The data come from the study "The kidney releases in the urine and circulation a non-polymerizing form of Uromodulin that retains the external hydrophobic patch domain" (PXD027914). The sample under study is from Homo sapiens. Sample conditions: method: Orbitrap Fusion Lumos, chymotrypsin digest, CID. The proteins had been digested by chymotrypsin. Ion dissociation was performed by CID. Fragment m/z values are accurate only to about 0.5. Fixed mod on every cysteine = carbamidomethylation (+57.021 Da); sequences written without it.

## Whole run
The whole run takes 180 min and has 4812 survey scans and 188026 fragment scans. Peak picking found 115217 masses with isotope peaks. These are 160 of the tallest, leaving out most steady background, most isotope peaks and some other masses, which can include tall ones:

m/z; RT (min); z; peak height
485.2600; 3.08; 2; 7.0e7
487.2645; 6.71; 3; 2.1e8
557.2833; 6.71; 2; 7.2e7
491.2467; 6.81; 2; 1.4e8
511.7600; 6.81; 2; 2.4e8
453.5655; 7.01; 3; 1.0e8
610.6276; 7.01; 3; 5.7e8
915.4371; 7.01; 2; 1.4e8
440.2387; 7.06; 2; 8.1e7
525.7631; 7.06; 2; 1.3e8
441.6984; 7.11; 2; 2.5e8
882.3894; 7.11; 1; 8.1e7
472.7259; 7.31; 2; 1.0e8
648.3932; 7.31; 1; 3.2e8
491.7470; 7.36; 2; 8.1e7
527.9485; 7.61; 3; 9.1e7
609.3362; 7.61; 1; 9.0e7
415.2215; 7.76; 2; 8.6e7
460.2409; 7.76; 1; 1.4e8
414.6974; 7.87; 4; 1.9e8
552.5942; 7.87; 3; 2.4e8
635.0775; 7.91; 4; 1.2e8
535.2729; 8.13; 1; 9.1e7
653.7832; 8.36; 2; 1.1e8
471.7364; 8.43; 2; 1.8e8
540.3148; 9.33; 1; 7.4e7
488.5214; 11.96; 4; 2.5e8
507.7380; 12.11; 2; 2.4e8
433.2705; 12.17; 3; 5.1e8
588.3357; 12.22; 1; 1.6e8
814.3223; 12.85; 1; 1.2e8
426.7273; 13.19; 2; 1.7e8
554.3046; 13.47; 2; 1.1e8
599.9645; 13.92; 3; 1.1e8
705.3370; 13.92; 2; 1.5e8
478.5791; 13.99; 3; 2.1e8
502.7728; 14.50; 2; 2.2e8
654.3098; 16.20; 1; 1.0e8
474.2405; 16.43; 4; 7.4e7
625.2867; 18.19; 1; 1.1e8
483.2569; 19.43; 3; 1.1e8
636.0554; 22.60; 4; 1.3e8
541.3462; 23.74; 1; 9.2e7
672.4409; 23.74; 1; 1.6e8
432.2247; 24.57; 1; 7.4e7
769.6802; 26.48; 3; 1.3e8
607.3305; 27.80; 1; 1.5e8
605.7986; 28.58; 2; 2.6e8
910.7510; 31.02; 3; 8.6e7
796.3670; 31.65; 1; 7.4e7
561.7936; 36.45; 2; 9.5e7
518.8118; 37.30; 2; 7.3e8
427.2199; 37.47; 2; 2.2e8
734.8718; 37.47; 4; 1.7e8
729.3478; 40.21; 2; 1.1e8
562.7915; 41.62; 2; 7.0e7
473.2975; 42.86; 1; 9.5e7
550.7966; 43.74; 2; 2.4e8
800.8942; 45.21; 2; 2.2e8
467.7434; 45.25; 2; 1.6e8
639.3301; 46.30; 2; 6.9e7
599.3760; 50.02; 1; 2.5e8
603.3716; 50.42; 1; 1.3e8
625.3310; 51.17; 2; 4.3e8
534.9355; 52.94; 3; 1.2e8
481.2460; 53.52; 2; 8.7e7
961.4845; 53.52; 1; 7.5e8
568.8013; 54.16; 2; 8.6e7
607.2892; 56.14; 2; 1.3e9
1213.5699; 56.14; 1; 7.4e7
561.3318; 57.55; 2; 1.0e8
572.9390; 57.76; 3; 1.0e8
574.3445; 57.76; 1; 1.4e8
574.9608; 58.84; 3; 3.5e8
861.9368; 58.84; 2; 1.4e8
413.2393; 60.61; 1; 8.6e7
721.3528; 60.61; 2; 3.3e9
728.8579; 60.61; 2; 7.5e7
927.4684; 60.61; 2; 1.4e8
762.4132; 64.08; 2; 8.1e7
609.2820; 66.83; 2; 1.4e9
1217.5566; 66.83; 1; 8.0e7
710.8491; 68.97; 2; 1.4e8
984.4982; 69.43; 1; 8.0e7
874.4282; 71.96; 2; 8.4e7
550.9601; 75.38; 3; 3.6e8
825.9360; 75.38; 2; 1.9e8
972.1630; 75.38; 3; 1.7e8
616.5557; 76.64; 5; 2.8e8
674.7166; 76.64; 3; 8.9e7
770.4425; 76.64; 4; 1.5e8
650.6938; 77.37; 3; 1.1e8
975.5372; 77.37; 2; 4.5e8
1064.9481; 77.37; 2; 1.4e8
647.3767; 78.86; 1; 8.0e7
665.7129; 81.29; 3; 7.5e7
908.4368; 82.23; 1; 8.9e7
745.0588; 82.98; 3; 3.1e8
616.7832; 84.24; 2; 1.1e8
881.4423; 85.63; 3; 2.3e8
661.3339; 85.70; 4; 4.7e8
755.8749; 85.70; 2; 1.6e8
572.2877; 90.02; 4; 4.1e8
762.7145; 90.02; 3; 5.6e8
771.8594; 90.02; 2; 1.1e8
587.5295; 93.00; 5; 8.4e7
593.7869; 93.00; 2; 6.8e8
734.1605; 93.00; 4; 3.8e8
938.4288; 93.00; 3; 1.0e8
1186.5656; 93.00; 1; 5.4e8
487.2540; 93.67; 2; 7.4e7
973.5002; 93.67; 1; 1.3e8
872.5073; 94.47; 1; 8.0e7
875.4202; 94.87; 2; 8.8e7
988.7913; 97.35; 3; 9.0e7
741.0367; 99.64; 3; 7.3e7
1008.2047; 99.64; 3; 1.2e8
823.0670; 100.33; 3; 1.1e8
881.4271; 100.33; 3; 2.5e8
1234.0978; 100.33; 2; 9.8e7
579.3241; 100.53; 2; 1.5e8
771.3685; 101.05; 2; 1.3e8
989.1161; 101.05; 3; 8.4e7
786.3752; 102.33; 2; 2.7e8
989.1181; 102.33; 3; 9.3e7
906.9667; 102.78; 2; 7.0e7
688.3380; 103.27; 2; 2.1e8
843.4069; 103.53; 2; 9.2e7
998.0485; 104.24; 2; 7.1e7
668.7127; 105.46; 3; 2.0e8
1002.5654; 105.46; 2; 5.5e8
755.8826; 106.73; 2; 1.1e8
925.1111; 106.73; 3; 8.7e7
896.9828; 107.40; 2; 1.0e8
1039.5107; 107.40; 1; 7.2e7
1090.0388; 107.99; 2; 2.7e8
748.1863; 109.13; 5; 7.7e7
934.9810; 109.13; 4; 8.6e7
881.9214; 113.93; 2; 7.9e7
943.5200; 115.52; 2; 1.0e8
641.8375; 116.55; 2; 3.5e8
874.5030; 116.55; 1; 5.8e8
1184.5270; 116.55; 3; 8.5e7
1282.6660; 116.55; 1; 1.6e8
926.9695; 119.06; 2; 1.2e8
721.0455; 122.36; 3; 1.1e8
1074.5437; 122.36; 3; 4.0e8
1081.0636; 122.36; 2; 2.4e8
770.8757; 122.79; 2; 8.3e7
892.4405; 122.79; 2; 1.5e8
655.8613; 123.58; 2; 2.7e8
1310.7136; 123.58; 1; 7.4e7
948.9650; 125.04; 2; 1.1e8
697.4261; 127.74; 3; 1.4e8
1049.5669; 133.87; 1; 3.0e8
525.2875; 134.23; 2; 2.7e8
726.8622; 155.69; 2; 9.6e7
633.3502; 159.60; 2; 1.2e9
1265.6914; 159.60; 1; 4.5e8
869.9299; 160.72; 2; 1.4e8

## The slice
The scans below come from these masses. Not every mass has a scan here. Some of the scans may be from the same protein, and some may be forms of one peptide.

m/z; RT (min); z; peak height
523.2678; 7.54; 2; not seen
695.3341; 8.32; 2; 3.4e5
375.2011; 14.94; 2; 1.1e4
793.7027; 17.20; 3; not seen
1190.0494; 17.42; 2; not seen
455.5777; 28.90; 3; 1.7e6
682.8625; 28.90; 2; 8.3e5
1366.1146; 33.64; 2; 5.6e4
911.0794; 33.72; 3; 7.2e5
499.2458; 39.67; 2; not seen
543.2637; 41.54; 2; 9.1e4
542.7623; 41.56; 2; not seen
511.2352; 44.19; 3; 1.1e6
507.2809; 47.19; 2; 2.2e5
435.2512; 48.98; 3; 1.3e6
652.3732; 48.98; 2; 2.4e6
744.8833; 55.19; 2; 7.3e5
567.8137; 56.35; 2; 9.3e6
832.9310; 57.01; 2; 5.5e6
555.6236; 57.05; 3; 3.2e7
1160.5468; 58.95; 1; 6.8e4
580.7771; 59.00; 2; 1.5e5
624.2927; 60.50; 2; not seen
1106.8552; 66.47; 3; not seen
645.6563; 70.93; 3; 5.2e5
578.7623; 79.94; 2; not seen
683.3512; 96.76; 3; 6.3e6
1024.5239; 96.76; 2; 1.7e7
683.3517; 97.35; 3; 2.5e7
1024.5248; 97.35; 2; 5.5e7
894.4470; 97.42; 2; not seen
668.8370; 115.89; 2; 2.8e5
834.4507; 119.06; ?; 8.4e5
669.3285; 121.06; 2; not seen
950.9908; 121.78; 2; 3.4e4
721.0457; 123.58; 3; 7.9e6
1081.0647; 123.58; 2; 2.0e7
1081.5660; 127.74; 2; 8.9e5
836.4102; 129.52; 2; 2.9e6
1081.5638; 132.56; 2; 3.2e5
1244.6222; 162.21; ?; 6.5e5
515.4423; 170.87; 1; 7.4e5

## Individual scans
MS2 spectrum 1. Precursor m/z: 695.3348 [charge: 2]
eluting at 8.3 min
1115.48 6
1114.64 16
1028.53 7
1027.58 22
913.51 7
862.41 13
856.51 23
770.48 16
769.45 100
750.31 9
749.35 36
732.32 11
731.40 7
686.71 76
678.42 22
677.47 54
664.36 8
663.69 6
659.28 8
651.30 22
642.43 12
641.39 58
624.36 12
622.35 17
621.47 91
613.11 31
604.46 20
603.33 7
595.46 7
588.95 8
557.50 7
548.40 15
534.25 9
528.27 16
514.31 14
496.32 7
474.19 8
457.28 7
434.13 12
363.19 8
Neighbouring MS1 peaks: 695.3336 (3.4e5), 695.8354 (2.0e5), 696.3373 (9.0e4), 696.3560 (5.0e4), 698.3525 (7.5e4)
Best candidate: KVDNALQSGNSQE [confident]
From: Immunoglobulin kappa light chain (P0DOX7) (or a close relative)
Interpreted peaks:
m/z 363.19: y3
m/z 457.28: b4
m/z 514.31: b10^2
m/z 528.27: b5
m/z 534.25: y5
m/z 603.33: y6-H2O
m/z 621.47: y6
m/z 622.35: y6 isotope
m/z 624.36: b6-NH3
m/z 641.39: b6
m/z 642.43: b6 isotope
m/z 686.71: precursor-H2O^2
m/z 731.40: y7-H2O
m/z 732.32: y7-NH3
m/z 749.35: y7
m/z 750.31: y7 isotope
m/z 769.45: b7
m/z 770.48: b7 isotope
m/z 856.51: b8
m/z 862.41: y8
m/z 913.51: b9
m/z 1027.58: b10
m/z 1028.53: b10 isotope
m/z 1114.64: b11
m/z 1115.48: b11 isotope

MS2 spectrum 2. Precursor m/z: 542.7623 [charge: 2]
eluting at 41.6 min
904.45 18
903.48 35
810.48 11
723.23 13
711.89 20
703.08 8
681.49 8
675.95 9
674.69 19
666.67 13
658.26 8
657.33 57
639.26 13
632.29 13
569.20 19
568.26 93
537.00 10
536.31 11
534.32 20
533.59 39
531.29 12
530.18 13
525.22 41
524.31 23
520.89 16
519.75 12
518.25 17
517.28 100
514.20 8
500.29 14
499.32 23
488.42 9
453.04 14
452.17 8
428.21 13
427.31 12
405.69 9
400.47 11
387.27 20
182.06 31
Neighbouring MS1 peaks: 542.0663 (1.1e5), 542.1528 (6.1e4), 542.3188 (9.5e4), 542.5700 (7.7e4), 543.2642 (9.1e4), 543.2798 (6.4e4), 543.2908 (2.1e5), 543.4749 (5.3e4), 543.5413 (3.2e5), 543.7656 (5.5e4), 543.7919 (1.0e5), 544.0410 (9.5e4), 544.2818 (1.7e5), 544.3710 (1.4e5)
Best candidate: SSVTAADTAVY [fairly confident]
From: Immunoglobulin heavy variable 4-39 (IGHV4-39, P01824) (or a close relative)
Interpreted peaks:
m/z 182.06: y1
m/z 428.21: b5-H2O
m/z 499.32: b6-H2O
m/z 517.28: b6
m/z 518.25: b6 isotope
m/z 533.59: precursor-H2O^2
m/z 568.26: y5
m/z 569.20: y5 isotope
m/z 632.29: b7
m/z 639.26: y6
m/z 903.48: b10
m/z 904.45: b10 isotope

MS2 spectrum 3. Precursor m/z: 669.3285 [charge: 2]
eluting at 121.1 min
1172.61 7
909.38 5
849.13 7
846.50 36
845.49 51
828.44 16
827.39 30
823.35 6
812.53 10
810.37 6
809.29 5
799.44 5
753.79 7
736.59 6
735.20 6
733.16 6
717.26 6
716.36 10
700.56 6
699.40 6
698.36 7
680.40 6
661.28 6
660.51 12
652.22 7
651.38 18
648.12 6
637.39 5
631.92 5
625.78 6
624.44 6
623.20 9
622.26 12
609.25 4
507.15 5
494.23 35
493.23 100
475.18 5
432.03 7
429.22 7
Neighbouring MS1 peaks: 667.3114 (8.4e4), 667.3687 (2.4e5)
Best candidate: TLTISSLQ[+0.9840]PDDF [fairly confident]
From: Immunoglobulin kappa light chain (P0DOX7) (or a close relative)
Interpreted peaks:
m/z 429.22: b4
m/z 475.18: y4-H2O
m/z 493.23: y4
m/z 494.23: y4 isotope
m/z 622.26: y5
m/z 660.51: precursor-H2O^2
m/z 698.36: b7-H2O
m/z 716.36: b7
m/z 827.39: b8-H2O
m/z 845.49: b8
m/z 846.50: b8 isotope
m/z 909.38: y8
m/z 1172.61: b11

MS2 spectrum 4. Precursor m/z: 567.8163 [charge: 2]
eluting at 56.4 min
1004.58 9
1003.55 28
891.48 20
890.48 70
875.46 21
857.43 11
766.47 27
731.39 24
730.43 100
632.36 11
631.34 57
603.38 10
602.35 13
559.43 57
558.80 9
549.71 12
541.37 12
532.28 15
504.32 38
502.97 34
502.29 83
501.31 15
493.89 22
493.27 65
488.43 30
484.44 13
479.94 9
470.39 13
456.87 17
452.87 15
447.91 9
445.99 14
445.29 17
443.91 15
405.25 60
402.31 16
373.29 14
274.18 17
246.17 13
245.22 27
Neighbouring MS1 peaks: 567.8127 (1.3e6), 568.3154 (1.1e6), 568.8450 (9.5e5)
Best candidate: KSGTASVVCLL [confident]
From: Immunoglobulin kappa light chain (P0DOX7) (or a close relative)
Interpreted peaks:
m/z 245.22: y2 or a3
m/z 405.25: y3
m/z 445.29: b5
m/z 445.99: b9^2
m/z 502.29: b10^2
m/z 504.32: y4
m/z 532.28: b6
m/z 558.80: precursor-H2O^2
m/z 603.38: y5
m/z 631.34: b7
m/z 632.36: b7 isotope
m/z 730.43: b8
m/z 731.39: b8 isotope
m/z 890.48: b9
m/z 891.48: b9 isotope
m/z 1003.55: b10
m/z 1004.58: b10 isotope

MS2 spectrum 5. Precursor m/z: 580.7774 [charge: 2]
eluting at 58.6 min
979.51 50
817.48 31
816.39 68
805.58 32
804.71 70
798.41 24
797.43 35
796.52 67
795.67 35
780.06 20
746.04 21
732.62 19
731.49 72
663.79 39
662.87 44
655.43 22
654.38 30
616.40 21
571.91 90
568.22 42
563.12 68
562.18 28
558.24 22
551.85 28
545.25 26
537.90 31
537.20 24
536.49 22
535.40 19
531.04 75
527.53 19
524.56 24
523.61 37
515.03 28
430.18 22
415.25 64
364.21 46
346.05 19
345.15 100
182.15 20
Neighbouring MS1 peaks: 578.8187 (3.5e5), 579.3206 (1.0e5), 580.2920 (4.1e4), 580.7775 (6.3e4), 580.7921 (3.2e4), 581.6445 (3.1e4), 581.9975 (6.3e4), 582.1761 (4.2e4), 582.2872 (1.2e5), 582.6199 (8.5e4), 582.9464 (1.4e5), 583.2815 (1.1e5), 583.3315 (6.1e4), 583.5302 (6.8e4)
Best candidate: SVTAADTAVYY [confident]
From: Immunoglobulin heavy variable 4-39 (IGHV4-39, P01824) (or a close relative)
Interpreted peaks:
m/z 182.15: y1
m/z 345.15: y2
m/z 430.18: b5
m/z 545.25: b6
m/z 571.91: precursor-H2O^2
m/z 616.40: y5
m/z 731.49: y6
m/z 732.62: y6 isotope
m/z 816.39: b9
m/z 817.48: b9 isotope
m/z 979.51: b10

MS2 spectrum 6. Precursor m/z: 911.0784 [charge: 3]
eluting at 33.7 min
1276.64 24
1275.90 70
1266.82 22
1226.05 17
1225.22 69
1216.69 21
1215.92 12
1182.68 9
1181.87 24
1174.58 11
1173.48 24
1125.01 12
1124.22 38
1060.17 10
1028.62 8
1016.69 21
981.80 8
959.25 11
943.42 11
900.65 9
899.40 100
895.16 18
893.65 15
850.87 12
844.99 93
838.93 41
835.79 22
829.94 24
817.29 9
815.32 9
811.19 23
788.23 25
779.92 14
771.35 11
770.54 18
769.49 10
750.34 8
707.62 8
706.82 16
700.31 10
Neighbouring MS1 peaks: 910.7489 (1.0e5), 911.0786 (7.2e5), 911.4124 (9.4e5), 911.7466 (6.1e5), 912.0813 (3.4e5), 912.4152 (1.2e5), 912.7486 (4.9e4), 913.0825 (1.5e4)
Best candidate: KVDNALQSGN[+0.9840]SQESVTEQDSKDSTY [tentative]; KVDN[+0.9840]ALQSGNSQESVTEQDSKDSTY [doubtful]; KVDNALQ[+0.9840]SGNSQESVTEQDSKDSTY [doubtful]; KVDNALQSGNSQ[+0.9840]ESVTEQDSKDSTY [doubtful]
From: Immunoglobulin kappa light chain (P0DOX7) (or a close relative)
Interpreted peaks, taking the likeliest candidate:
m/z 700.31: y6
m/z 769.49: b7
m/z 779.92: b15^2
m/z 815.32: y7
m/z 895.16: b17^2
m/z 943.42: y8
m/z 959.25: b18^2
m/z 981.80: y18^2
m/z 1016.69: b19^2
m/z 1028.62: b10
m/z 1060.17: b20^2
m/z 1124.22: b21^2
m/z 1173.48: y10
m/z 1174.58: y10 isotope
m/z 1181.87: b22^2
m/z 1225.22: b23^2
m/z 1275.90: b24^2

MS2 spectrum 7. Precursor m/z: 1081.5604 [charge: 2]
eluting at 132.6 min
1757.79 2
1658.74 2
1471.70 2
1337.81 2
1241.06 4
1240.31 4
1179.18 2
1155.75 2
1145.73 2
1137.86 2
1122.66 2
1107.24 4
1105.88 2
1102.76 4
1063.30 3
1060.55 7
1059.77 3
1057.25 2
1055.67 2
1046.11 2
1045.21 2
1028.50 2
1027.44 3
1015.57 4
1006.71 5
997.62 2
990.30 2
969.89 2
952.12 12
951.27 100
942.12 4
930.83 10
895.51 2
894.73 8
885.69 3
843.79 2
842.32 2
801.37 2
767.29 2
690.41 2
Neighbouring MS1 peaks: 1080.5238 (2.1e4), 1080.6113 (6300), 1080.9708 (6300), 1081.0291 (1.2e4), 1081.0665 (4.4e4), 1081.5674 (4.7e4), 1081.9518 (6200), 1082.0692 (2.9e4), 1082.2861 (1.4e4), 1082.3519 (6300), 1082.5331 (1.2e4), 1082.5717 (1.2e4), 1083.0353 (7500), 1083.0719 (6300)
Best candidate: IFPPSDEQLKSGTASVVCLL isolated at M+1 [tentative]; IFPPSDEQ[+0.9840]LKSGTASVVCLL [doubtful]
From: Immunoglobulin kappa light chain (P0DOX7) (or a close relative), if the peptide is right
Interpreted peaks, taking the likeliest candidate:
m/z 690.41: y6
m/z 942.12: y18-H2O^2
m/z 951.27: y18^2
m/z 1006.71: y10
m/z 1027.44: b9
m/z 1155.75: b10

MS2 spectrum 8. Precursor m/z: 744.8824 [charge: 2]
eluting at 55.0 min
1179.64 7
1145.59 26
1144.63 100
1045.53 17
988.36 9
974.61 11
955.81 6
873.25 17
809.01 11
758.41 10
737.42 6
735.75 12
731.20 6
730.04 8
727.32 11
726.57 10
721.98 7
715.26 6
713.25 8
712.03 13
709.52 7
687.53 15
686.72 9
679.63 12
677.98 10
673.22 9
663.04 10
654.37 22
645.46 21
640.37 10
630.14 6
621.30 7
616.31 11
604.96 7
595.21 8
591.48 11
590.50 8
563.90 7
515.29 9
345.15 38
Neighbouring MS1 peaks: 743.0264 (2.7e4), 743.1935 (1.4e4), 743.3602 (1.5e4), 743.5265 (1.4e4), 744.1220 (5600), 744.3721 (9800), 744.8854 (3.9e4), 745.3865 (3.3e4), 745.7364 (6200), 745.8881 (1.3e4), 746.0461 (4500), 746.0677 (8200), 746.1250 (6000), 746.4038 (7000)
Relative to scan 5, this peptide measures about 328.21 Da heavier. The peaks in common include scan 5's y2. Moved by the same mass: that scan's b5 to 758.41 (b8 here), b9 to 1144.63 (b12 here).
Best candidate: KLSSVTAADTAVYY [confident]
From: Immunoglobulin heavy variable 4-39 (IGHV4-39, P01824) (or a close relative)
Interpreted peaks:
m/z 345.15: y2
m/z 515.29: y4 or b5
m/z 616.31: y5 or b6
m/z 654.37: b13^2
m/z 687.53: b7
m/z 735.75: precursor-H2O^2
m/z 758.41: b8
m/z 974.61: b10
m/z 1045.53: b11
m/z 1144.63: b12
m/z 1145.59: b12 isotope

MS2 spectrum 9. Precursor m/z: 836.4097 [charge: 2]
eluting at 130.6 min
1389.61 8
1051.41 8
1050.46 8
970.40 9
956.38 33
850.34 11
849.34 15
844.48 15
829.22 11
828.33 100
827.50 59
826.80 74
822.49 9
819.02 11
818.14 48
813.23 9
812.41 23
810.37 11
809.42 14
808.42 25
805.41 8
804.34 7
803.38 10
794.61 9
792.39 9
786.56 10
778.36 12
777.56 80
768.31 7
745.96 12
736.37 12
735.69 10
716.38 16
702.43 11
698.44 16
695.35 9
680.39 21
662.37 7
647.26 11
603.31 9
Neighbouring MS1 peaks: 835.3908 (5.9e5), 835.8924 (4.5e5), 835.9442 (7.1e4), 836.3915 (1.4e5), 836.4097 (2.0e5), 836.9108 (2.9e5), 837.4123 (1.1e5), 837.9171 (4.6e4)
Best candidate: TLTISSLQPDDFATY [fairly confident]
From: Immunoglobulin kappa light chain (P0DOX7) (or a close relative)
Interpreted peaks:
m/z 603.31: b6
m/z 698.44: b7-H2O
m/z 716.38: b7
m/z 827.50: precursor-H2O^2
m/z 828.33: y7
m/z 829.22: y7 isotope
m/z 844.48: b8
m/z 956.38: y8
m/z 1051.41: y9-H2O
m/z 1389.61: b13

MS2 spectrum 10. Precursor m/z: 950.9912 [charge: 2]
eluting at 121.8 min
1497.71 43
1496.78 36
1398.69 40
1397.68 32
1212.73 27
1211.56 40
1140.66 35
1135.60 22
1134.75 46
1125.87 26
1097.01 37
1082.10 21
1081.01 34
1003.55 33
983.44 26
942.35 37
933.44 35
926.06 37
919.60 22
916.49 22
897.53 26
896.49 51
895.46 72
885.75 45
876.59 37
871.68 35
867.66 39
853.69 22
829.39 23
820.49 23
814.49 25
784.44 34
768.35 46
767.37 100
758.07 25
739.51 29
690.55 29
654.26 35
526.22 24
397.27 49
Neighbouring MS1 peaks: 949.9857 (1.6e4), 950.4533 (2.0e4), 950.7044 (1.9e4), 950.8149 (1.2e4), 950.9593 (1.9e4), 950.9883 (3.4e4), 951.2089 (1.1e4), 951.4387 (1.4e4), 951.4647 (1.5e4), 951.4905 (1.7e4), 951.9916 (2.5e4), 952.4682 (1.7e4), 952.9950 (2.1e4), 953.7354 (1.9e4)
Compared with scan 4, the neutral mass is about 766.35 Da heavier. Moved by the same mass, divided by the ion's charge: scan 4's b5 to 1211.56 (b12 here), b7 to 1397.68 (b14 here), b8 to 1496.78 (b15 here), b9^2 to 829.39 (b16^2 here).
Best candidate: PPSDEQLKSGTASVVCLL [confident]
From: Immunoglobulin kappa light chain (P0DOX7) (or a close relative)
Interpreted peaks:
m/z 397.27: b4
m/z 526.22: b5
m/z 654.26: b6
m/z 690.55: y6
m/z 739.51: a7
m/z 767.37: b7
m/z 768.35: b7 isotope
m/z 829.39: b16^2
m/z 895.46: b8
m/z 896.49: b8 isotope
m/z 919.60: y9
m/z 942.35: precursor-H2O^2
m/z 1134.75: y11
m/z 1135.60: y11 isotope
m/z 1140.66: b11
m/z 1211.56: b12
m/z 1212.73: b12 isotope
m/z 1397.68: b14
m/z 1496.78: b15

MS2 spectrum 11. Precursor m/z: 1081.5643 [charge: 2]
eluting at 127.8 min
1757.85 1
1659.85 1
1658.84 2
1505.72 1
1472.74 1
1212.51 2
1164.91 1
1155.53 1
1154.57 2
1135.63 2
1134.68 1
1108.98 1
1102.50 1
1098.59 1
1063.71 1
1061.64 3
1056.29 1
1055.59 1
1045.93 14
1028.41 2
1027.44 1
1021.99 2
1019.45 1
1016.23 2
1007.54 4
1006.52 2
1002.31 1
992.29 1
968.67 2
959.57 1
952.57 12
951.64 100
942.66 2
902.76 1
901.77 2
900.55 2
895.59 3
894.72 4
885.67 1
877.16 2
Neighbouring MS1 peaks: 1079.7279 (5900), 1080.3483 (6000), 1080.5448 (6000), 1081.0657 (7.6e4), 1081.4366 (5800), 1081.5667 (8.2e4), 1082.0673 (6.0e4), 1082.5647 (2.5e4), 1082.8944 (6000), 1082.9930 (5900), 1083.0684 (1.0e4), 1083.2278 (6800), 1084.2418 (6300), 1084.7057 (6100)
Best candidate: IFPPSDEQ[+0.9840]LKSGTASVVCLL [tentative]
From: Immunoglobulin kappa light chain (P0DOX7) (or a close relative), if the peptide is right
Interpreted peaks:
m/z 942.66: y18-H2O^2
m/z 951.64: y18^2
m/z 1006.52: y10

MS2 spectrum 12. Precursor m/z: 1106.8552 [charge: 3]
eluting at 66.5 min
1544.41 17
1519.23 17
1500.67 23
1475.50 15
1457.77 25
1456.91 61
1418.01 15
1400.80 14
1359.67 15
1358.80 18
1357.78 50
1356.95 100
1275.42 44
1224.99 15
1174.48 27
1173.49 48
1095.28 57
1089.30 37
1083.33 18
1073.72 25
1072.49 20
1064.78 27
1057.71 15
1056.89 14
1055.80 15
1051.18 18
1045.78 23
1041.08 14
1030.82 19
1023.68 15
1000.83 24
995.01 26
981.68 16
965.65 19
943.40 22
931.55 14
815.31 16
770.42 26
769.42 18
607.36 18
Best candidate: KVDNALQSGNSQESVTEQDSKDSTYSLSSTL [tentative]
From: Immunoglobulin kappa light chain (P0DOX7) (or a close relative), if the peptide is right
Interpreted peaks:
m/z 607.36: y6
m/z 769.42: b7
m/z 770.42: y7
m/z 965.65: y18-H2O^2 or b27-H2O^3
m/z 1000.83: b28^3
m/z 1073.72: y10
m/z 1224.99: b23^2
m/z 1275.42: b24^2 or y24^2
m/z 1356.95: b25^2
m/z 1456.91: b27^2
m/z 1500.67: b28^2

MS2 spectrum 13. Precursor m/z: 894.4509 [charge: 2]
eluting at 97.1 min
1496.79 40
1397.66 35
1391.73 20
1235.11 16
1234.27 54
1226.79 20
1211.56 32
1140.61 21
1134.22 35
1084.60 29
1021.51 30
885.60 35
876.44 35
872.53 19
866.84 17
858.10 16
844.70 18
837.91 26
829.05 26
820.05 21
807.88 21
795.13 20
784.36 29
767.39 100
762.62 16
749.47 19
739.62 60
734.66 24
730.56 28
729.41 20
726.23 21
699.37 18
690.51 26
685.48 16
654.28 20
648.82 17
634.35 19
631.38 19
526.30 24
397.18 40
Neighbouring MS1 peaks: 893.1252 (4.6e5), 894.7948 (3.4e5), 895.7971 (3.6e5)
Relative to scan 10, the neutral mass is about 113.08 Da lighter. Shared peaks include that scan's b5, b6, b7, b11, b12, b14, b15 and b16^2. Moved by the same mass: scan 10's y11 to 1021.51 (y10 here).
Best candidate: PPSDEQLKSGTASVVCL [confident]
From: Immunoglobulin kappa light chain (P0DOX7) (or a close relative)
Interpreted peaks:
m/z 397.18: b4
m/z 526.30: b5
m/z 654.28: b6
m/z 699.37: b14^2
m/z 749.47: y7
m/z 767.39: b7
m/z 829.05: b16^2
m/z 885.60: precursor-H2O^2
m/z 1021.51: y10
m/z 1140.61: b11
m/z 1211.56: b12
m/z 1391.73: y13
m/z 1397.66: b14
m/z 1496.79: b15

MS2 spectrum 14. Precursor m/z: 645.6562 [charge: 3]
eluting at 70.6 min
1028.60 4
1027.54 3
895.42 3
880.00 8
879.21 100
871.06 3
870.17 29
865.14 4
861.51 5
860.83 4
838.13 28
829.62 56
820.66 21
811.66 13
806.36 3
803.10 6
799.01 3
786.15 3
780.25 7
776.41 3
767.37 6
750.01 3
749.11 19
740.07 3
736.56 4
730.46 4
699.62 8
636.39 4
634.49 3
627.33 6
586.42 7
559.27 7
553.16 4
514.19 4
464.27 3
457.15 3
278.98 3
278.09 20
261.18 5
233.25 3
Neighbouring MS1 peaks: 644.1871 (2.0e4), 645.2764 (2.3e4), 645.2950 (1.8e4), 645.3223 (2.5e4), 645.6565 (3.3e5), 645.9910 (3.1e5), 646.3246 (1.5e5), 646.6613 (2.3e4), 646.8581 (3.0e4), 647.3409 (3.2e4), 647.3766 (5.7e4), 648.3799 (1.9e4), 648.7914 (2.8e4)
Best candidate: IFPPSDEQLKSGTASVVC [fairly confident]
From: Immunoglobulin kappa light chain (P0DOX7) (or a close relative)
Interpreted peaks:
m/z 233.25: a2
m/z 261.18: b2
m/z 278.09: y2
m/z 464.27: y4
m/z 636.39: y6
m/z 736.56: b14^2
m/z 820.66: b16-H2O^2
m/z 829.62: b16^2
m/z 838.13: y16^2
m/z 870.17: b17-H2O^2
m/z 879.21: b17^2
m/z 1027.54: b9

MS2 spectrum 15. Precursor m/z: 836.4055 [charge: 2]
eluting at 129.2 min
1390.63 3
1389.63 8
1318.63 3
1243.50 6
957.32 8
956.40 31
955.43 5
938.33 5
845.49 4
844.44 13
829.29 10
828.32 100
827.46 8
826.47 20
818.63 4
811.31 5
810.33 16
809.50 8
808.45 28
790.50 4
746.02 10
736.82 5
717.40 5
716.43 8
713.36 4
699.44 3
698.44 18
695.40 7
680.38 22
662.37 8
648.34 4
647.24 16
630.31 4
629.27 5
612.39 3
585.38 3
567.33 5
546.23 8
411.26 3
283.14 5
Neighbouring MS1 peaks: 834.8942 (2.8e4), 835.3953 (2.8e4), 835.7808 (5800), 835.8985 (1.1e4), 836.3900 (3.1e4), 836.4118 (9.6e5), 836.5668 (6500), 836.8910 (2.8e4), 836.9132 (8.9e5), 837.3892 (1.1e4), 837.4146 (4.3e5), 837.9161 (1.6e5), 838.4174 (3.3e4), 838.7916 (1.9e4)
The same precursor as scan 9. Recurring here: that scan's b7, b8, b13, y7 and y8.
Best candidate: TLTISSLQPDDFATY [fairly confident]
From: Immunoglobulin kappa light chain (P0DOX7) (or a close relative)
Interpreted peaks:
m/z 283.14: y2
m/z 411.26: b4-H2O
m/z 585.38: b6-H2O
m/z 698.44: b7-H2O
m/z 699.44: b7-H2O isotope
m/z 713.36: y6-H2O
m/z 716.43: b7
m/z 717.40: b7 isotope
m/z 810.33: y7-H2O
m/z 811.31: y7-H2O isotope
m/z 826.47: b8-H2O
m/z 828.32: y7
m/z 829.29: y7 isotope
m/z 844.44: b8
m/z 845.49: b8 isotope
m/z 938.33: y8-H2O
m/z 956.40: y8
m/z 957.32: y8 isotope
m/z 1243.50: y11
m/z 1318.63: b12
m/z 1389.63: b13
m/z 1390.63: b13 isotope

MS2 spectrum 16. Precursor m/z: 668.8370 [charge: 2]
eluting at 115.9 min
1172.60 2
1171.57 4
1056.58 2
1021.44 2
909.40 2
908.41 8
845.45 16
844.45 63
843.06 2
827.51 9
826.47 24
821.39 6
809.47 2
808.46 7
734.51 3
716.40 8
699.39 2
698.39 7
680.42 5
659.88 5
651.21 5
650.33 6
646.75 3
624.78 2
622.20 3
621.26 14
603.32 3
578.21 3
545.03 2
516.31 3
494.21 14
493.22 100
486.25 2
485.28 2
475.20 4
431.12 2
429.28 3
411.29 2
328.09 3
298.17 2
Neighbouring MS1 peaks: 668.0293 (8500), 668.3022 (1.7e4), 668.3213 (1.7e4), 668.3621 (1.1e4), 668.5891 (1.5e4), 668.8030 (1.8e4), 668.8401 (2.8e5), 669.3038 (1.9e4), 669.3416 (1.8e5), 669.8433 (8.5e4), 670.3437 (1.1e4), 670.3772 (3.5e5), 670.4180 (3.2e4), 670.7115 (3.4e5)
Relative to scan 3, this peptide measures about 0.98 Da lighter. The peaks in common include that scan's b4, b7 and y4.
Best candidate: TLTISSLQPDDF [confident]
From: Immunoglobulin kappa light chain (P0DOX7) (or a close relative)
Interpreted peaks:
m/z 298.17: b3-H2O
m/z 411.29: b4-H2O
m/z 429.28: b4
m/z 475.20: y4-H2O
m/z 493.22: y4
m/z 494.21: y4 isotope
m/z 516.31: b5
m/z 603.32: b6
m/z 621.26: y5
m/z 622.20: y5 isotope
m/z 659.88: precursor-H2O^2
m/z 698.39: b7-H2O
m/z 699.39: b7-H2O isotope
m/z 716.40: b7
m/z 821.39: y7
m/z 826.47: b8-H2O
m/z 844.45: b8
m/z 845.45: b8 isotope
m/z 908.41: y8
m/z 909.40: y8 isotope
m/z 1021.44: y9
m/z 1056.58: b10
m/z 1171.57: b11
m/z 1172.60: b11 isotope

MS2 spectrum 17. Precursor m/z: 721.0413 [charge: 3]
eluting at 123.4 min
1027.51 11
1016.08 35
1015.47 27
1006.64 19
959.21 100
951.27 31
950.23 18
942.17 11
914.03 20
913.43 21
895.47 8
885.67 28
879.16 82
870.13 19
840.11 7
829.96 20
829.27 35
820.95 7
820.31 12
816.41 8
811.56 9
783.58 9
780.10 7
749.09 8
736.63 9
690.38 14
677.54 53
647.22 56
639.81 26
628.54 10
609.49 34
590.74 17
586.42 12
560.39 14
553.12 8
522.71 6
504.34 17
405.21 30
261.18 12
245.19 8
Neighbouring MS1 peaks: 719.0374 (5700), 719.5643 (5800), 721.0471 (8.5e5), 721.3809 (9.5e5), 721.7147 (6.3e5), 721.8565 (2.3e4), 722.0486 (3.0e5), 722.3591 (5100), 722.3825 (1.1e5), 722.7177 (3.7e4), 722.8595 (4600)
Relative to scan 14, this peptide measures about 226.16 Da heavier. Shared peaks include that scan's b2, b9, b14^2, b16^2 and b17^2. Shifted by that mass, divided by the ion's charge: that scan's y2 to 504.34 (y4 here), y4 to 690.38 (y6 here), y16^2 to 951.27 (y18^2 here).
Best candidate: IFPPSDEQLKSGTASVVCLL [fairly confident]
From: Immunoglobulin kappa light chain (P0DOX7) (or a close relative)
Interpreted peaks:
m/z 245.19: y2
m/z 261.18: b2
m/z 405.21: y3
m/z 504.34: y4
m/z 690.38: y6
m/z 736.63: b14^2
m/z 780.10: b15^2
m/z 829.27: b16^2
m/z 870.13: b17-H2O^2
m/z 879.16: b17^2
m/z 942.17: y18-H2O^2
m/z 950.23: b18-H2O^2
m/z 951.27: y18^2
m/z 959.21: b18^2
m/z 1006.64: b19-H2O^2 or y10
m/z 1015.47: b19^2 or y19-H2O^2
m/z 1027.51: b9

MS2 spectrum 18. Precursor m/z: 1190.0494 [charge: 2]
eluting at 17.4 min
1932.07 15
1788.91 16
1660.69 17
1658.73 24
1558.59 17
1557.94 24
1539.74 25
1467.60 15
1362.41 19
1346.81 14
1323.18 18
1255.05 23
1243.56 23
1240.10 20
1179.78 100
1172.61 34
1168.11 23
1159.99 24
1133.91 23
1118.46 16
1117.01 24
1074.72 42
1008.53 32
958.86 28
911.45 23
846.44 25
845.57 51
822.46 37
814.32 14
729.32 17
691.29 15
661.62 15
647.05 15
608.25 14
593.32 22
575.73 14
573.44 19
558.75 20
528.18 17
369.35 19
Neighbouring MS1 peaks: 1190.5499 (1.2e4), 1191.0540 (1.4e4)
Best candidate: KVDNALQSGNSQESVTEQDSKD [tentative]
From: Immunoglobulin kappa light chain (P0DOX7) (or a close relative), if the peptide is right
Interpreted peaks:
m/z 528.18: b5
m/z 822.46: y7
m/z 958.86: b18^2
m/z 1008.53: y9
m/z 1539.74: b15-H2O
m/z 1557.94: b15
m/z 1658.73: b16

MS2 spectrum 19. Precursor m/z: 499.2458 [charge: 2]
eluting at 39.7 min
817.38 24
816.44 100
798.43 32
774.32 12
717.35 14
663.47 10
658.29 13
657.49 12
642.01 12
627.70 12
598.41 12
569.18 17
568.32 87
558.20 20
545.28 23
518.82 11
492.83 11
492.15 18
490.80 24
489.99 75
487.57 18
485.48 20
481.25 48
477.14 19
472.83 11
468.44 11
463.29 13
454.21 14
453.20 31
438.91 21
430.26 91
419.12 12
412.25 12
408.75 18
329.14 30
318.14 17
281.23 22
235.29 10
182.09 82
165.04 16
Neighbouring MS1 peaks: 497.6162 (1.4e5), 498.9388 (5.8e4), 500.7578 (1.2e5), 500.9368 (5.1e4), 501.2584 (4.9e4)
Compared with scan 2, this peptide measures about 87.03 Da lighter. Recurring here: scan 2's y1 and y5. Moved by the same mass: scan 2's b6 to 430.26 (b5 here), b7 to 545.28 (b6 here), b10 to 816.44 (b9 here).
Best candidate: SVTAADTAVY [fairly confident]
From: Immunoglobulin heavy variable 4-39 (IGHV4-39, P01824) (or a close relative)
Interpreted peaks:
m/z 182.09: y1
m/z 281.23: y2
m/z 412.25: b5-H2O
m/z 430.26: b5
m/z 453.20: y4
m/z 489.99: precursor-H2O^2
m/z 545.28: b6
m/z 568.32: y5
m/z 569.18: y5 isotope
m/z 717.35: b8
m/z 798.43: b9-H2O
m/z 816.44: b9
m/z 817.38: b9 isotope

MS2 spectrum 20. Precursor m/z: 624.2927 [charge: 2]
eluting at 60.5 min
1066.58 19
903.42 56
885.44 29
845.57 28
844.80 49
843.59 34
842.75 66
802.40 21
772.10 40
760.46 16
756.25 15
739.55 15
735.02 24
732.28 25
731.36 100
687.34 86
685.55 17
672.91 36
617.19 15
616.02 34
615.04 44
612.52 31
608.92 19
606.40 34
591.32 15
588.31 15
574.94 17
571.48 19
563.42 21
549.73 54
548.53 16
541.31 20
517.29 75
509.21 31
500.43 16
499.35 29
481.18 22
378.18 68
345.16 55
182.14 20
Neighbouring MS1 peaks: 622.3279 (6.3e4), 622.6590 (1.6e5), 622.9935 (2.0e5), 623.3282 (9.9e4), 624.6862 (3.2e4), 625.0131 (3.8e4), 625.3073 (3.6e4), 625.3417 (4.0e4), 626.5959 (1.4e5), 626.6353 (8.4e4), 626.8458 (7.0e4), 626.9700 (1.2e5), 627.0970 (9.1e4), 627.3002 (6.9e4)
Compared with scan 5, the neutral mass is about 87.03 Da heavier. Recurring here: scan 5's y1, y2 and y6. Shifted by that mass: that scan's b5 to 517.29 (b6 here), b9 to 903.42 (b10 here), b10 to 1066.58 (b11 here).
Best candidate: SSVTAADTAVYY [fairly confident]
From: Immunoglobulin heavy variable 4-39 (IGHV4-39, P01824) (or a close relative)
Interpreted peaks:
m/z 182.14: y1
m/z 345.16: y2
m/z 499.35: b6-H2O
m/z 517.29: b6
m/z 615.04: precursor-H2O^2
m/z 731.36: y6
m/z 732.28: y6 isotope
m/z 802.40: y7
m/z 885.44: b10-H2O
m/z 903.42: b10
m/z 1066.58: b11

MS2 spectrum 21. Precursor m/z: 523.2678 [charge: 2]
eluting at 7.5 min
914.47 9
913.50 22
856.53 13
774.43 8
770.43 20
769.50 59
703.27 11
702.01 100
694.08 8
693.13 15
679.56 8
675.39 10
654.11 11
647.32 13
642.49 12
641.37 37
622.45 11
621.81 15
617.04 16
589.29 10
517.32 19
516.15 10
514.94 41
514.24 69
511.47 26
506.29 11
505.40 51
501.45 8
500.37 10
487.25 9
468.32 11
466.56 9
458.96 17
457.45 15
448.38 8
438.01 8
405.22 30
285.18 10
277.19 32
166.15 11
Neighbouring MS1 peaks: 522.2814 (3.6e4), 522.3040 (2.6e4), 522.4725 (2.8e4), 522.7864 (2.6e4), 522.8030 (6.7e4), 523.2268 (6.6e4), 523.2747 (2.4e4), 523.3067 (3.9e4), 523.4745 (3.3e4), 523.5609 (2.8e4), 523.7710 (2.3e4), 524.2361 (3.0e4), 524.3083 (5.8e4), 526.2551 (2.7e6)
Against scan 1, this peptide measures about 344.13 Da lighter. Shared peaks include that scan's b6, b7, b8 and b9. Moved by the same mass: scan 1's y6 to 277.19 (y3 here), y7 to 405.22 (y4 here).
Best candidate: KVDNALQSGN [confident]
From: Immunoglobulin kappa light chain (P0DOX7) (or a close relative)
Interpreted peaks:
m/z 277.19: y3
m/z 405.22: y4
m/z 457.45: b9^2 or b4
m/z 500.37: a5 or y5-H2O
m/z 514.24: precursor-H2O^2
m/z 589.29: y6
m/z 641.37: b6
m/z 642.49: b6 isotope
m/z 703.27: y7
m/z 769.50: b7
m/z 770.43: b7 isotope
m/z 856.53: b8
m/z 913.50: b9
m/z 914.47: b9 isotope

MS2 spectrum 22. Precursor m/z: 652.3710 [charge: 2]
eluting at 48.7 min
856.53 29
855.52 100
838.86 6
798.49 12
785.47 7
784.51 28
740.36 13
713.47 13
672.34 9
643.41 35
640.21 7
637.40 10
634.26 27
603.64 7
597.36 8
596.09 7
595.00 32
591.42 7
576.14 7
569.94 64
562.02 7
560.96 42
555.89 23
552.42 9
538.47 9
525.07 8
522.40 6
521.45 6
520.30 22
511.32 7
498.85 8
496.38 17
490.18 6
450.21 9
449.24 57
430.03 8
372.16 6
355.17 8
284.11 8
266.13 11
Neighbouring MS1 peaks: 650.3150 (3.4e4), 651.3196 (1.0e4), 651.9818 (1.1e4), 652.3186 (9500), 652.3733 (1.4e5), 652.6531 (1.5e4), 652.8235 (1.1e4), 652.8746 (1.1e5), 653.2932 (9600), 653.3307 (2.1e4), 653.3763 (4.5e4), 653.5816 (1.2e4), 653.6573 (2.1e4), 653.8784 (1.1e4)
Best candidate: VEVKGTVAAPSVF [fairly confident]
From: Immunoglobulin kappa light chain (P0DOX7)
Interpreted peaks:
m/z 449.24: y4
m/z 450.21: y4 isotope
m/z 496.38: b5-NH3
m/z 520.30: y5
m/z 521.45: y5 isotope
m/z 538.47: y11^2
m/z 569.94: b12^2
m/z 591.42: y6
m/z 597.36: b6-NH3
m/z 643.41: precursor-H2O^2
m/z 672.34: y7-H2O
m/z 713.47: b7
m/z 784.51: b8
m/z 785.47: b8 isotope
m/z 855.52: b9
m/z 856.53: b9 isotope

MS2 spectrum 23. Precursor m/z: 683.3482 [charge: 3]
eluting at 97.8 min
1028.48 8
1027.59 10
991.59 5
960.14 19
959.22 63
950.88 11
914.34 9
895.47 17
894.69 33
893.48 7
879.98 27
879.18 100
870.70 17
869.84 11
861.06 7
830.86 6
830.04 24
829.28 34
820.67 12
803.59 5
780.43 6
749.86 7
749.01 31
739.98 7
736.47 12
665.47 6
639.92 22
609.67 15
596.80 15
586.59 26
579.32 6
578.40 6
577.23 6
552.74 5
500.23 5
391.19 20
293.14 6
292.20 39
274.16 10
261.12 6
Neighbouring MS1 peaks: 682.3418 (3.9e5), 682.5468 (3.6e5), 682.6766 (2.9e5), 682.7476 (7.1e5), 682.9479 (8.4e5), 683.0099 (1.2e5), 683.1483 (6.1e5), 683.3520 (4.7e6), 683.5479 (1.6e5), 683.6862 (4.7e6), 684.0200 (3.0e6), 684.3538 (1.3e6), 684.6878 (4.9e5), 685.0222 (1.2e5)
Compared with scan 14, this peptide measures about 113.08 Da heavier. Shared peaks include scan 14's b2, b9, b14^2, b16^2 and b17^2. Shifted by that mass, divided by the ion's charge: that scan's y2 to 391.19 (y3 here), y4 to 577.23 (y5 here), y16^2 to 894.69 (y17^2 here).
Best candidate: IFPPSDEQLKSGTASVVCL [confident]
From: Immunoglobulin kappa light chain (P0DOX7) (or a close relative)
Interpreted peaks:
m/z 261.12: b2
m/z 274.16: y2-H2O
m/z 292.20: y2
m/z 391.19: y3
m/z 577.23: y5
m/z 736.47: b14^2
m/z 820.67: b16-H2O^2
m/z 829.28: b16^2
m/z 879.18: b17^2
m/z 893.48: y9
m/z 894.69: y17^2
m/z 914.34: b8
m/z 959.22: b18^2
m/z 1027.59: b9
m/z 1028.48: b9 isotope

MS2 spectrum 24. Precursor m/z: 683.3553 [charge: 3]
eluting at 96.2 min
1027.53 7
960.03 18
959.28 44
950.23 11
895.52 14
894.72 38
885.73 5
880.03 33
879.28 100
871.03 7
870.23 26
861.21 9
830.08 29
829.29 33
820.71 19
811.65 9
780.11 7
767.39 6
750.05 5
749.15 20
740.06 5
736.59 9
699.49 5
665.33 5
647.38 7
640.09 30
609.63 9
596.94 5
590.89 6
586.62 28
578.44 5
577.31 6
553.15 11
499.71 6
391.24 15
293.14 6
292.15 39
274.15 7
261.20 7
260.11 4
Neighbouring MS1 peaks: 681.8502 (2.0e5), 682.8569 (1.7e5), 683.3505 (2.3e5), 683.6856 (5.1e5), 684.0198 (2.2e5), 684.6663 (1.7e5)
The same precursor as scan 23, but 2 min earlier. The peaks in common include scan 23's b14^2, b16^2, b17^2, b18^2, y2, y3, y5 and y17^2.
Best candidate: IFPPSDEQLKSGTASVVCL [fairly confident]
From: Immunoglobulin kappa light chain (P0DOX7) (or a close relative)
Interpreted peaks:
m/z 261.20: b2
m/z 274.15: y2-H2O
m/z 292.15: y2
m/z 391.24: y3
m/z 577.31: y5
m/z 736.59: b14^2
m/z 780.11: b15^2
m/z 820.71: b16-H2O^2
m/z 829.29: b16^2
m/z 870.23: b17-H2O^2
m/z 879.28: b17^2
m/z 894.72: y17^2
m/z 950.23: b18-H2O^2
m/z 959.28: b18^2
m/z 1027.53: b9

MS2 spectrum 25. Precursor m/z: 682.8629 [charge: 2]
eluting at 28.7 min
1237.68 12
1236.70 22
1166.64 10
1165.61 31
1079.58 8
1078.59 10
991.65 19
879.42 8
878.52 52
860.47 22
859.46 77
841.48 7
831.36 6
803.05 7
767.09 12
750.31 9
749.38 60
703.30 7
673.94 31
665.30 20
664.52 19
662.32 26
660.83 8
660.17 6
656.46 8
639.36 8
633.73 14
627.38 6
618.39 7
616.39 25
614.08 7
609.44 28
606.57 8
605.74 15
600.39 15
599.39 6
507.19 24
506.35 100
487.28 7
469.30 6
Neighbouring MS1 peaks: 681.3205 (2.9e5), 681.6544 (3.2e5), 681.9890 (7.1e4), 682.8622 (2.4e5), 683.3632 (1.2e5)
Best candidate: KASSLESGVPSRF [confident]
From: Immunoglobulin kappa light chain (P0DOX7) (or a close relative)
Interpreted peaks:
m/z 469.30: b5-H2O
m/z 506.35: y4
m/z 507.19: y4 isotope
m/z 599.39: b6-NH3
m/z 600.39: b12^2
m/z 616.39: b6
m/z 662.32: y6
m/z 673.94: precursor-H2O^2
m/z 703.30: b7
m/z 749.38: y7
m/z 750.31: y7 isotope
m/z 841.48: b9-H2O
m/z 859.46: b9
m/z 878.52: y8
m/z 879.42: y8 isotope
m/z 991.65: y9
m/z 1078.59: y10
m/z 1079.58: y10 isotope
m/z 1165.61: y11
m/z 1166.64: y11 isotope
m/z 1236.70: y12
m/z 1237.68: y12 isotope

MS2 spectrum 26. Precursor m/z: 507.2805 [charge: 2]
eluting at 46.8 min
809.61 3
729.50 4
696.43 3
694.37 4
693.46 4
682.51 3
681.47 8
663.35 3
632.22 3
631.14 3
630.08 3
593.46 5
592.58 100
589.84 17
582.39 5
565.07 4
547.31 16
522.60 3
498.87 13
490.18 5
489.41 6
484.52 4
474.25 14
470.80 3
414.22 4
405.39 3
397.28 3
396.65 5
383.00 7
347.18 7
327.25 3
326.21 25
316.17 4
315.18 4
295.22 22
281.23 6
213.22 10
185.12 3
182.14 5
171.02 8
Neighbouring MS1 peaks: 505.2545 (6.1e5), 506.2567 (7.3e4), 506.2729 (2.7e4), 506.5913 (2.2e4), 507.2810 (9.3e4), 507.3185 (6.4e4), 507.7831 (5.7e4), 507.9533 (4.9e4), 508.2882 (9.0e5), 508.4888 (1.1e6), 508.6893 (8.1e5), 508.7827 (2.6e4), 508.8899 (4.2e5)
Best candidate: PREAKVQW [leaning]
From: Immunoglobulin kappa light chain (P0DOX7) (or a close relative), if the peptide is right
Interpreted peaks:
m/z 315.18: y2-H2O
m/z 414.22: y3-H2O
m/z 582.39: b5
m/z 663.35: b6-H2O
m/z 681.47: b6
m/z 682.51: b6 isotope
m/z 809.61: b7

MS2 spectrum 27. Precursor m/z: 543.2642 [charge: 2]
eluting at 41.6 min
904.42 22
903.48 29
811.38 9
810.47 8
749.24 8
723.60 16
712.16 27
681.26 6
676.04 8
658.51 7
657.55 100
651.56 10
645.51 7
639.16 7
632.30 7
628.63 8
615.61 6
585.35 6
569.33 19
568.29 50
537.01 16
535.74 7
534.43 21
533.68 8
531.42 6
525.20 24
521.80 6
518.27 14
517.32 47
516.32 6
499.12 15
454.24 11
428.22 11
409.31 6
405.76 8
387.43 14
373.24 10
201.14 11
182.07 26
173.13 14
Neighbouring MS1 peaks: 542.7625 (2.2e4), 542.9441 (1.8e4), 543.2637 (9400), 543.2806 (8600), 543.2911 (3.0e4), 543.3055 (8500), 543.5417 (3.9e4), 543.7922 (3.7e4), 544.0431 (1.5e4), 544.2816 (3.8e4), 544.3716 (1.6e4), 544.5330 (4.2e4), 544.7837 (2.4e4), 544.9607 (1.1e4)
Best candidate: SSVTAADTAVY isolated at M+1 [confident]
From: Immunoglobulin heavy variable 4-39 (IGHV4-39, P01824) (or a close relative)
Interpreted peaks:
m/z 182.07: y1
m/z 428.22: b5-H2O
m/z 517.32: b6
m/z 518.27: b6 isotope
m/z 533.68: precursor-H2O^2
m/z 568.29: y5
m/z 569.33: y5 isotope
m/z 632.30: b7
m/z 811.38: y8
m/z 903.48: b10

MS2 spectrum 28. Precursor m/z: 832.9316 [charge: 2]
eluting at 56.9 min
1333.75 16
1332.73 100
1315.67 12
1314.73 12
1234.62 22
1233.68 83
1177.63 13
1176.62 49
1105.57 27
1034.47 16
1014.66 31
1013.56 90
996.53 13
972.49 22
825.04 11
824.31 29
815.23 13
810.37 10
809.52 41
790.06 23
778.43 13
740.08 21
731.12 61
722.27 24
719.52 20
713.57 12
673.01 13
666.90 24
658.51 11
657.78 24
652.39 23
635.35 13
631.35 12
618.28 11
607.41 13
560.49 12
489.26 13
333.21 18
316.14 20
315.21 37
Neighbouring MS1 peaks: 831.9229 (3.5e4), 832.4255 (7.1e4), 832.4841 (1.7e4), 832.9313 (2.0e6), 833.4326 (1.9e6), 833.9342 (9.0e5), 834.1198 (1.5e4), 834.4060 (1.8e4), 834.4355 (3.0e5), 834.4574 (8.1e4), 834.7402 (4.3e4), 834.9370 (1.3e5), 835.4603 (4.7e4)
Best candidate: LNNFYPREAKVQW [confident]
From: Immunoglobulin kappa light chain (P0DOX7) (or a close relative)
Interpreted peaks:
m/z 315.21: y2-H2O
m/z 333.21: y2
m/z 489.26: b4
m/z 560.49: y4
m/z 631.35: y5
m/z 635.35: b5-NH3
m/z 652.39: b5
m/z 666.90: b11^2
m/z 719.52: y11^2
m/z 731.12: b12^2
m/z 996.53: y8-NH3
m/z 1013.56: y8
m/z 1014.66: y8 isotope
m/z 1034.47: b8
m/z 1105.57: b9
m/z 1176.62: y9
m/z 1177.63: y9 isotope
m/z 1233.68: b10
m/z 1234.62: b10 isotope
m/z 1314.73: b11-H2O
m/z 1315.67: b11-NH3
m/z 1332.73: b11
m/z 1333.75: b11 isotope

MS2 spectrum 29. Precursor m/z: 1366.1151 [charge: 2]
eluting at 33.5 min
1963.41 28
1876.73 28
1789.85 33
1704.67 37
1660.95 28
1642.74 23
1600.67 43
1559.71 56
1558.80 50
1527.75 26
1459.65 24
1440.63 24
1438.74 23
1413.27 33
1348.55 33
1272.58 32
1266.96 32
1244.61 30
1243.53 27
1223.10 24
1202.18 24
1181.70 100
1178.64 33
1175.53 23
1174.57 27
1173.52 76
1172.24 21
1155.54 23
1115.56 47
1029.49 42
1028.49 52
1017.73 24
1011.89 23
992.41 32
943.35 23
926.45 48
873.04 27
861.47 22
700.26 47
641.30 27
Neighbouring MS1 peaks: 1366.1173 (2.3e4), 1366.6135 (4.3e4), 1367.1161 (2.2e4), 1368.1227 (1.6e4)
Best candidate: KVDNALQSGN[+0.9840]SQESVTEQDSKDSTY [tentative]; KVDNALQ[+0.9840]SGNSQESVTEQDSKDSTY [doubtful]; KVDN[+0.9840]ALQSGNSQESVTEQDSKDSTY [doubtful]; KVDNALQSGNSQ[+0.9840]ESVTEQDSKDSTY [doubtful]
From: Immunoglobulin kappa light chain (P0DOX7) (or a close relative)
Interpreted peaks, taking the likeliest candidate:
m/z 641.30: b6
m/z 700.26: y6
m/z 943.35: y8
m/z 1028.49: b10
m/z 1029.49: b10 isotope
m/z 1115.56: b11
m/z 1155.54: y10-H2O
m/z 1173.52: y10
m/z 1174.57: y10 isotope
m/z 1181.70: b22^2
m/z 1243.53: b12
m/z 1272.58: y11
m/z 1459.65: b14
m/z 1558.80: b15
m/z 1559.71: b15 isotope
m/z 1642.74: b16-NH3

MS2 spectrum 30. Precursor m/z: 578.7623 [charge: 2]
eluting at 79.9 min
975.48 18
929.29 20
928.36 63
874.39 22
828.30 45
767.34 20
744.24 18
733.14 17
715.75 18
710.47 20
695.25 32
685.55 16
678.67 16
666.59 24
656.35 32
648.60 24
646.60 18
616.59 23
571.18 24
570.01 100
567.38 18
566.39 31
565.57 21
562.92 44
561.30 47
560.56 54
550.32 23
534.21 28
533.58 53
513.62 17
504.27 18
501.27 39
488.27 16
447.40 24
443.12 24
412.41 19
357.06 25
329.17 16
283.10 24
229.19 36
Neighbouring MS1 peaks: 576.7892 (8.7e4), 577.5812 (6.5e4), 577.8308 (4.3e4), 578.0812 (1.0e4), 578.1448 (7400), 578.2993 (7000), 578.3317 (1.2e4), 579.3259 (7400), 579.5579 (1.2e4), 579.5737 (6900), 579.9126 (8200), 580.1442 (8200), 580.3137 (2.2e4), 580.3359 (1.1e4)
Against scan 15, this peptide measures about 515.29 Da lighter. Shared peaks include that scan's y2 and y7. Moved by the same mass: scan 15's b8 to 329.17 (b3 here), b13 to 874.39 (b8 here).
Best candidate: SLQPDDFATY [confident]
From: Immunoglobulin kappa light chain (P0DOX7) (or a close relative)
Interpreted peaks:
m/z 283.10: y2
m/z 329.17: b3
m/z 501.27: y4
m/z 570.01: precursor-H2O^2
m/z 656.35: b6
m/z 828.30: y7
m/z 874.39: b8
m/z 975.48: b9

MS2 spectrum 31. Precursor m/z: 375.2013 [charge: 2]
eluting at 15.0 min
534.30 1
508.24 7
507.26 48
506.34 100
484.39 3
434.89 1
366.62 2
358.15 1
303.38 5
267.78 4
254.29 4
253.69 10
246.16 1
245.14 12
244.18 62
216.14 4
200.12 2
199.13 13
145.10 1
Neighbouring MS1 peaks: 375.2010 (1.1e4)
Best candidate: SGVPSRF [leaning]
From: Immunoglobulin kappa light chain (P0DOX7) (or a close relative), if the peptide is right
Interpreted peaks:
m/z 216.14: a3
m/z 244.18: b3
m/z 253.69: y4^2
m/z 303.38: y5^2
m/z 506.34: y4

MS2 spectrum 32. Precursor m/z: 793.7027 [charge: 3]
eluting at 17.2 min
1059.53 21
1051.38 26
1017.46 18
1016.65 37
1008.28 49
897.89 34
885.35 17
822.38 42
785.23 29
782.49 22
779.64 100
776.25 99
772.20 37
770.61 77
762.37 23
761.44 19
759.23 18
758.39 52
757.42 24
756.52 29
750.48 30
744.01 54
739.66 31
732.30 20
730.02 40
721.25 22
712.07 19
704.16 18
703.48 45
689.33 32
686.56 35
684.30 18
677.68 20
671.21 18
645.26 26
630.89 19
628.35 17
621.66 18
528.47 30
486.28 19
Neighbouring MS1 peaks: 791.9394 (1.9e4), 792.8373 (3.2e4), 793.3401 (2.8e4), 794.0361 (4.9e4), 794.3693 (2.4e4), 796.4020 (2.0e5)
Best candidate: KVDNALQSGNSQESVTEQDSKD [fairly confident]
From: Immunoglobulin kappa light chain (P0DOX7) (or a close relative)
Interpreted peaks:
m/z 621.66: b12^2
m/z 686.56: b13^2
m/z 721.25: y6
m/z 730.02: b14^2
m/z 762.37: y14^2
m/z 779.64: b15^2
m/z 822.38: y7
m/z 1008.28: y9
m/z 1059.53: b20^2

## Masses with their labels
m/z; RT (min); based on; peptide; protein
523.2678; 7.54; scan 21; KVDNALQSGN; Immunoglobulin kappa light chain (P0DOX7) (or a close relative)
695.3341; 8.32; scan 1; KVDNALQSGNSQE; Immunoglobulin kappa light chain (P0DOX7) (or a close relative)
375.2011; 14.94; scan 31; SGVPSRF (uncertain); Immunoglobulin kappa light chain (P0DOX7) (or a close relative), if the peptide is right
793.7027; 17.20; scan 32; KVDNALQSGNSQESVTEQDSKD; Immunoglobulin kappa light chain (P0DOX7) (or a close relative)
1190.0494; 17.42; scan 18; KVDNALQSGNSQESVTEQDSKD (uncertain); Immunoglobulin kappa light chain (P0DOX7) (or a close relative), if the peptide is right
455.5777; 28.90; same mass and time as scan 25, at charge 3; KASSLESGVPSRF; Immunoglobulin kappa light chain (P0DOX7) (or a close relative)
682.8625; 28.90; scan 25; KASSLESGVPSRF; Immunoglobulin kappa light chain (P0DOX7) (or a close relative)
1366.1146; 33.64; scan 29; KVDNALQSGN[+0.9840]SQESVTEQDSKDSTY (site uncertain); Immunoglobulin kappa light chain (P0DOX7) (or a close relative)
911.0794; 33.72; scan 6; KVDNALQSGN[+0.9840]SQESVTEQDSKDSTY (site uncertain); Immunoglobulin kappa light chain (P0DOX7) (or a close relative)
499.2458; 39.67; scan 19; SVTAADTAVY; IGHV4-39 (or a close relative)
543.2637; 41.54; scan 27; SSVTAADTAVY isolated at M+1; IGHV4-39 (or a close relative)
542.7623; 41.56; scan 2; SSVTAADTAVY; IGHV4-39 (or a close relative)
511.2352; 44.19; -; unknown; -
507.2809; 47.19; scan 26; PREAKVQW (uncertain); Immunoglobulin kappa light chain (P0DOX7) (or a close relative), if the peptide is right
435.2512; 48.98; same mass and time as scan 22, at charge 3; VEVKGTVAAPSVF; Immunoglobulin kappa light chain (P0DOX7)
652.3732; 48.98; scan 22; VEVKGTVAAPSVF; Immunoglobulin kappa light chain (P0DOX7)
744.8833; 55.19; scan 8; KLSSVTAADTAVYY; IGHV4-39 (or a close relative)
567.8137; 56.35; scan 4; KSGTASVVCLL; Immunoglobulin kappa light chain (P0DOX7) (or a close relative)
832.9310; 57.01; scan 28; LNNFYPREAKVQW; Immunoglobulin kappa light chain (P0DOX7) (or a close relative)
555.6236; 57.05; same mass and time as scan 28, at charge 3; LNNFYPREAKVQW; Immunoglobulin kappa light chain (P0DOX7) (or a close relative)
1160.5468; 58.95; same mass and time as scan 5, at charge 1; SVTAADTAVYY; IGHV4-39 (or a close relative)
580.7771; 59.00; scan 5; SVTAADTAVYY; IGHV4-39 (or a close relative)
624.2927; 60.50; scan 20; SSVTAADTAVYY; IGHV4-39 (or a close relative)
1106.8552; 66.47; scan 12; KVDNALQSGNSQESVTEQDSKDSTYSLSSTL (uncertain); Immunoglobulin kappa light chain (P0DOX7) (or a close relative), if the peptide is right
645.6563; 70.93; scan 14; IFPPSDEQLKSGTASVVC; Immunoglobulin kappa light chain (P0DOX7) (or a close relative)
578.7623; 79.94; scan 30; SLQPDDFATY; Immunoglobulin kappa light chain (P0DOX7) (or a close relative)
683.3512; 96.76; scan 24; IFPPSDEQLKSGTASVVCL; Immunoglobulin kappa light chain (P0DOX7) (or a close relative)
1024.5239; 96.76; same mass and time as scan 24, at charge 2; IFPPSDEQLKSGTASVVCL; Immunoglobulin kappa light chain (P0DOX7) (or a close relative)
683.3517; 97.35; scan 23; IFPPSDEQLKSGTASVVCL; Immunoglobulin kappa light chain (P0DOX7) (or a close relative)
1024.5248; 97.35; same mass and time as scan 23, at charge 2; IFPPSDEQLKSGTASVVCL; Immunoglobulin kappa light chain (P0DOX7) (or a close relative)
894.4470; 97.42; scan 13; PPSDEQLKSGTASVVCL; Immunoglobulin kappa light chain (P0DOX7) (or a close relative)
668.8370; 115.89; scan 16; TLTISSLQPDDF; Immunoglobulin kappa light chain (P0DOX7) (or a close relative)
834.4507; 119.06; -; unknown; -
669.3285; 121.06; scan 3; TLTISSLQ[+0.9840]PDDF; Immunoglobulin kappa light chain (P0DOX7) (or a close relative)
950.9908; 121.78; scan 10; PPSDEQLKSGTASVVCLL; Immunoglobulin kappa light chain (P0DOX7) (or a close relative)
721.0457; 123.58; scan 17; IFPPSDEQLKSGTASVVCLL; Immunoglobulin kappa light chain (P0DOX7) (or a close relative)
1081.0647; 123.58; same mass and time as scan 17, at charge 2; IFPPSDEQLKSGTASVVCLL; Immunoglobulin kappa light chain (P0DOX7) (or a close relative)
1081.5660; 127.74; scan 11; IFPPSDEQ[+0.9840]LKSGTASVVCLL (uncertain); Immunoglobulin kappa light chain (P0DOX7) (or a close relative), if the peptide is right
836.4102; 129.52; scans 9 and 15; TLTISSLQPDDFATY; Immunoglobulin kappa light chain (P0DOX7) (or a close relative)
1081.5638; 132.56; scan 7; IFPPSDEQLKSGTASVVCLL isolated at M+1 (uncertain); Immunoglobulin kappa light chain (P0DOX7) (or a close relative), if the peptide is right
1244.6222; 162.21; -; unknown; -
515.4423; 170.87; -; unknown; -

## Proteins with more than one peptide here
- Scans 1, 3, 4, 6, 9, 10, 13, 14, 15, 16, 17, 21, 22, 23, 24, 25, 28, 29, 30 and 32: 16 peptides of Immunoglobulin kappa light chain (P0DOX7). These scans cover residues 50-62, 72-86 and 104-173 of its 214 residues. 15 of the peptides could also come from a close relative. Scans 7, 11, 12, 18, 26 and 31 may belong here too.
- Scans 2, 5, 8, 19, 20 and 27: 5 peptides of Immunoglobulin heavy variable 4-39 (IGHV4-39, P01824). These scans cover residues 109-122 of its 125 residues. Each could also come from a close relative.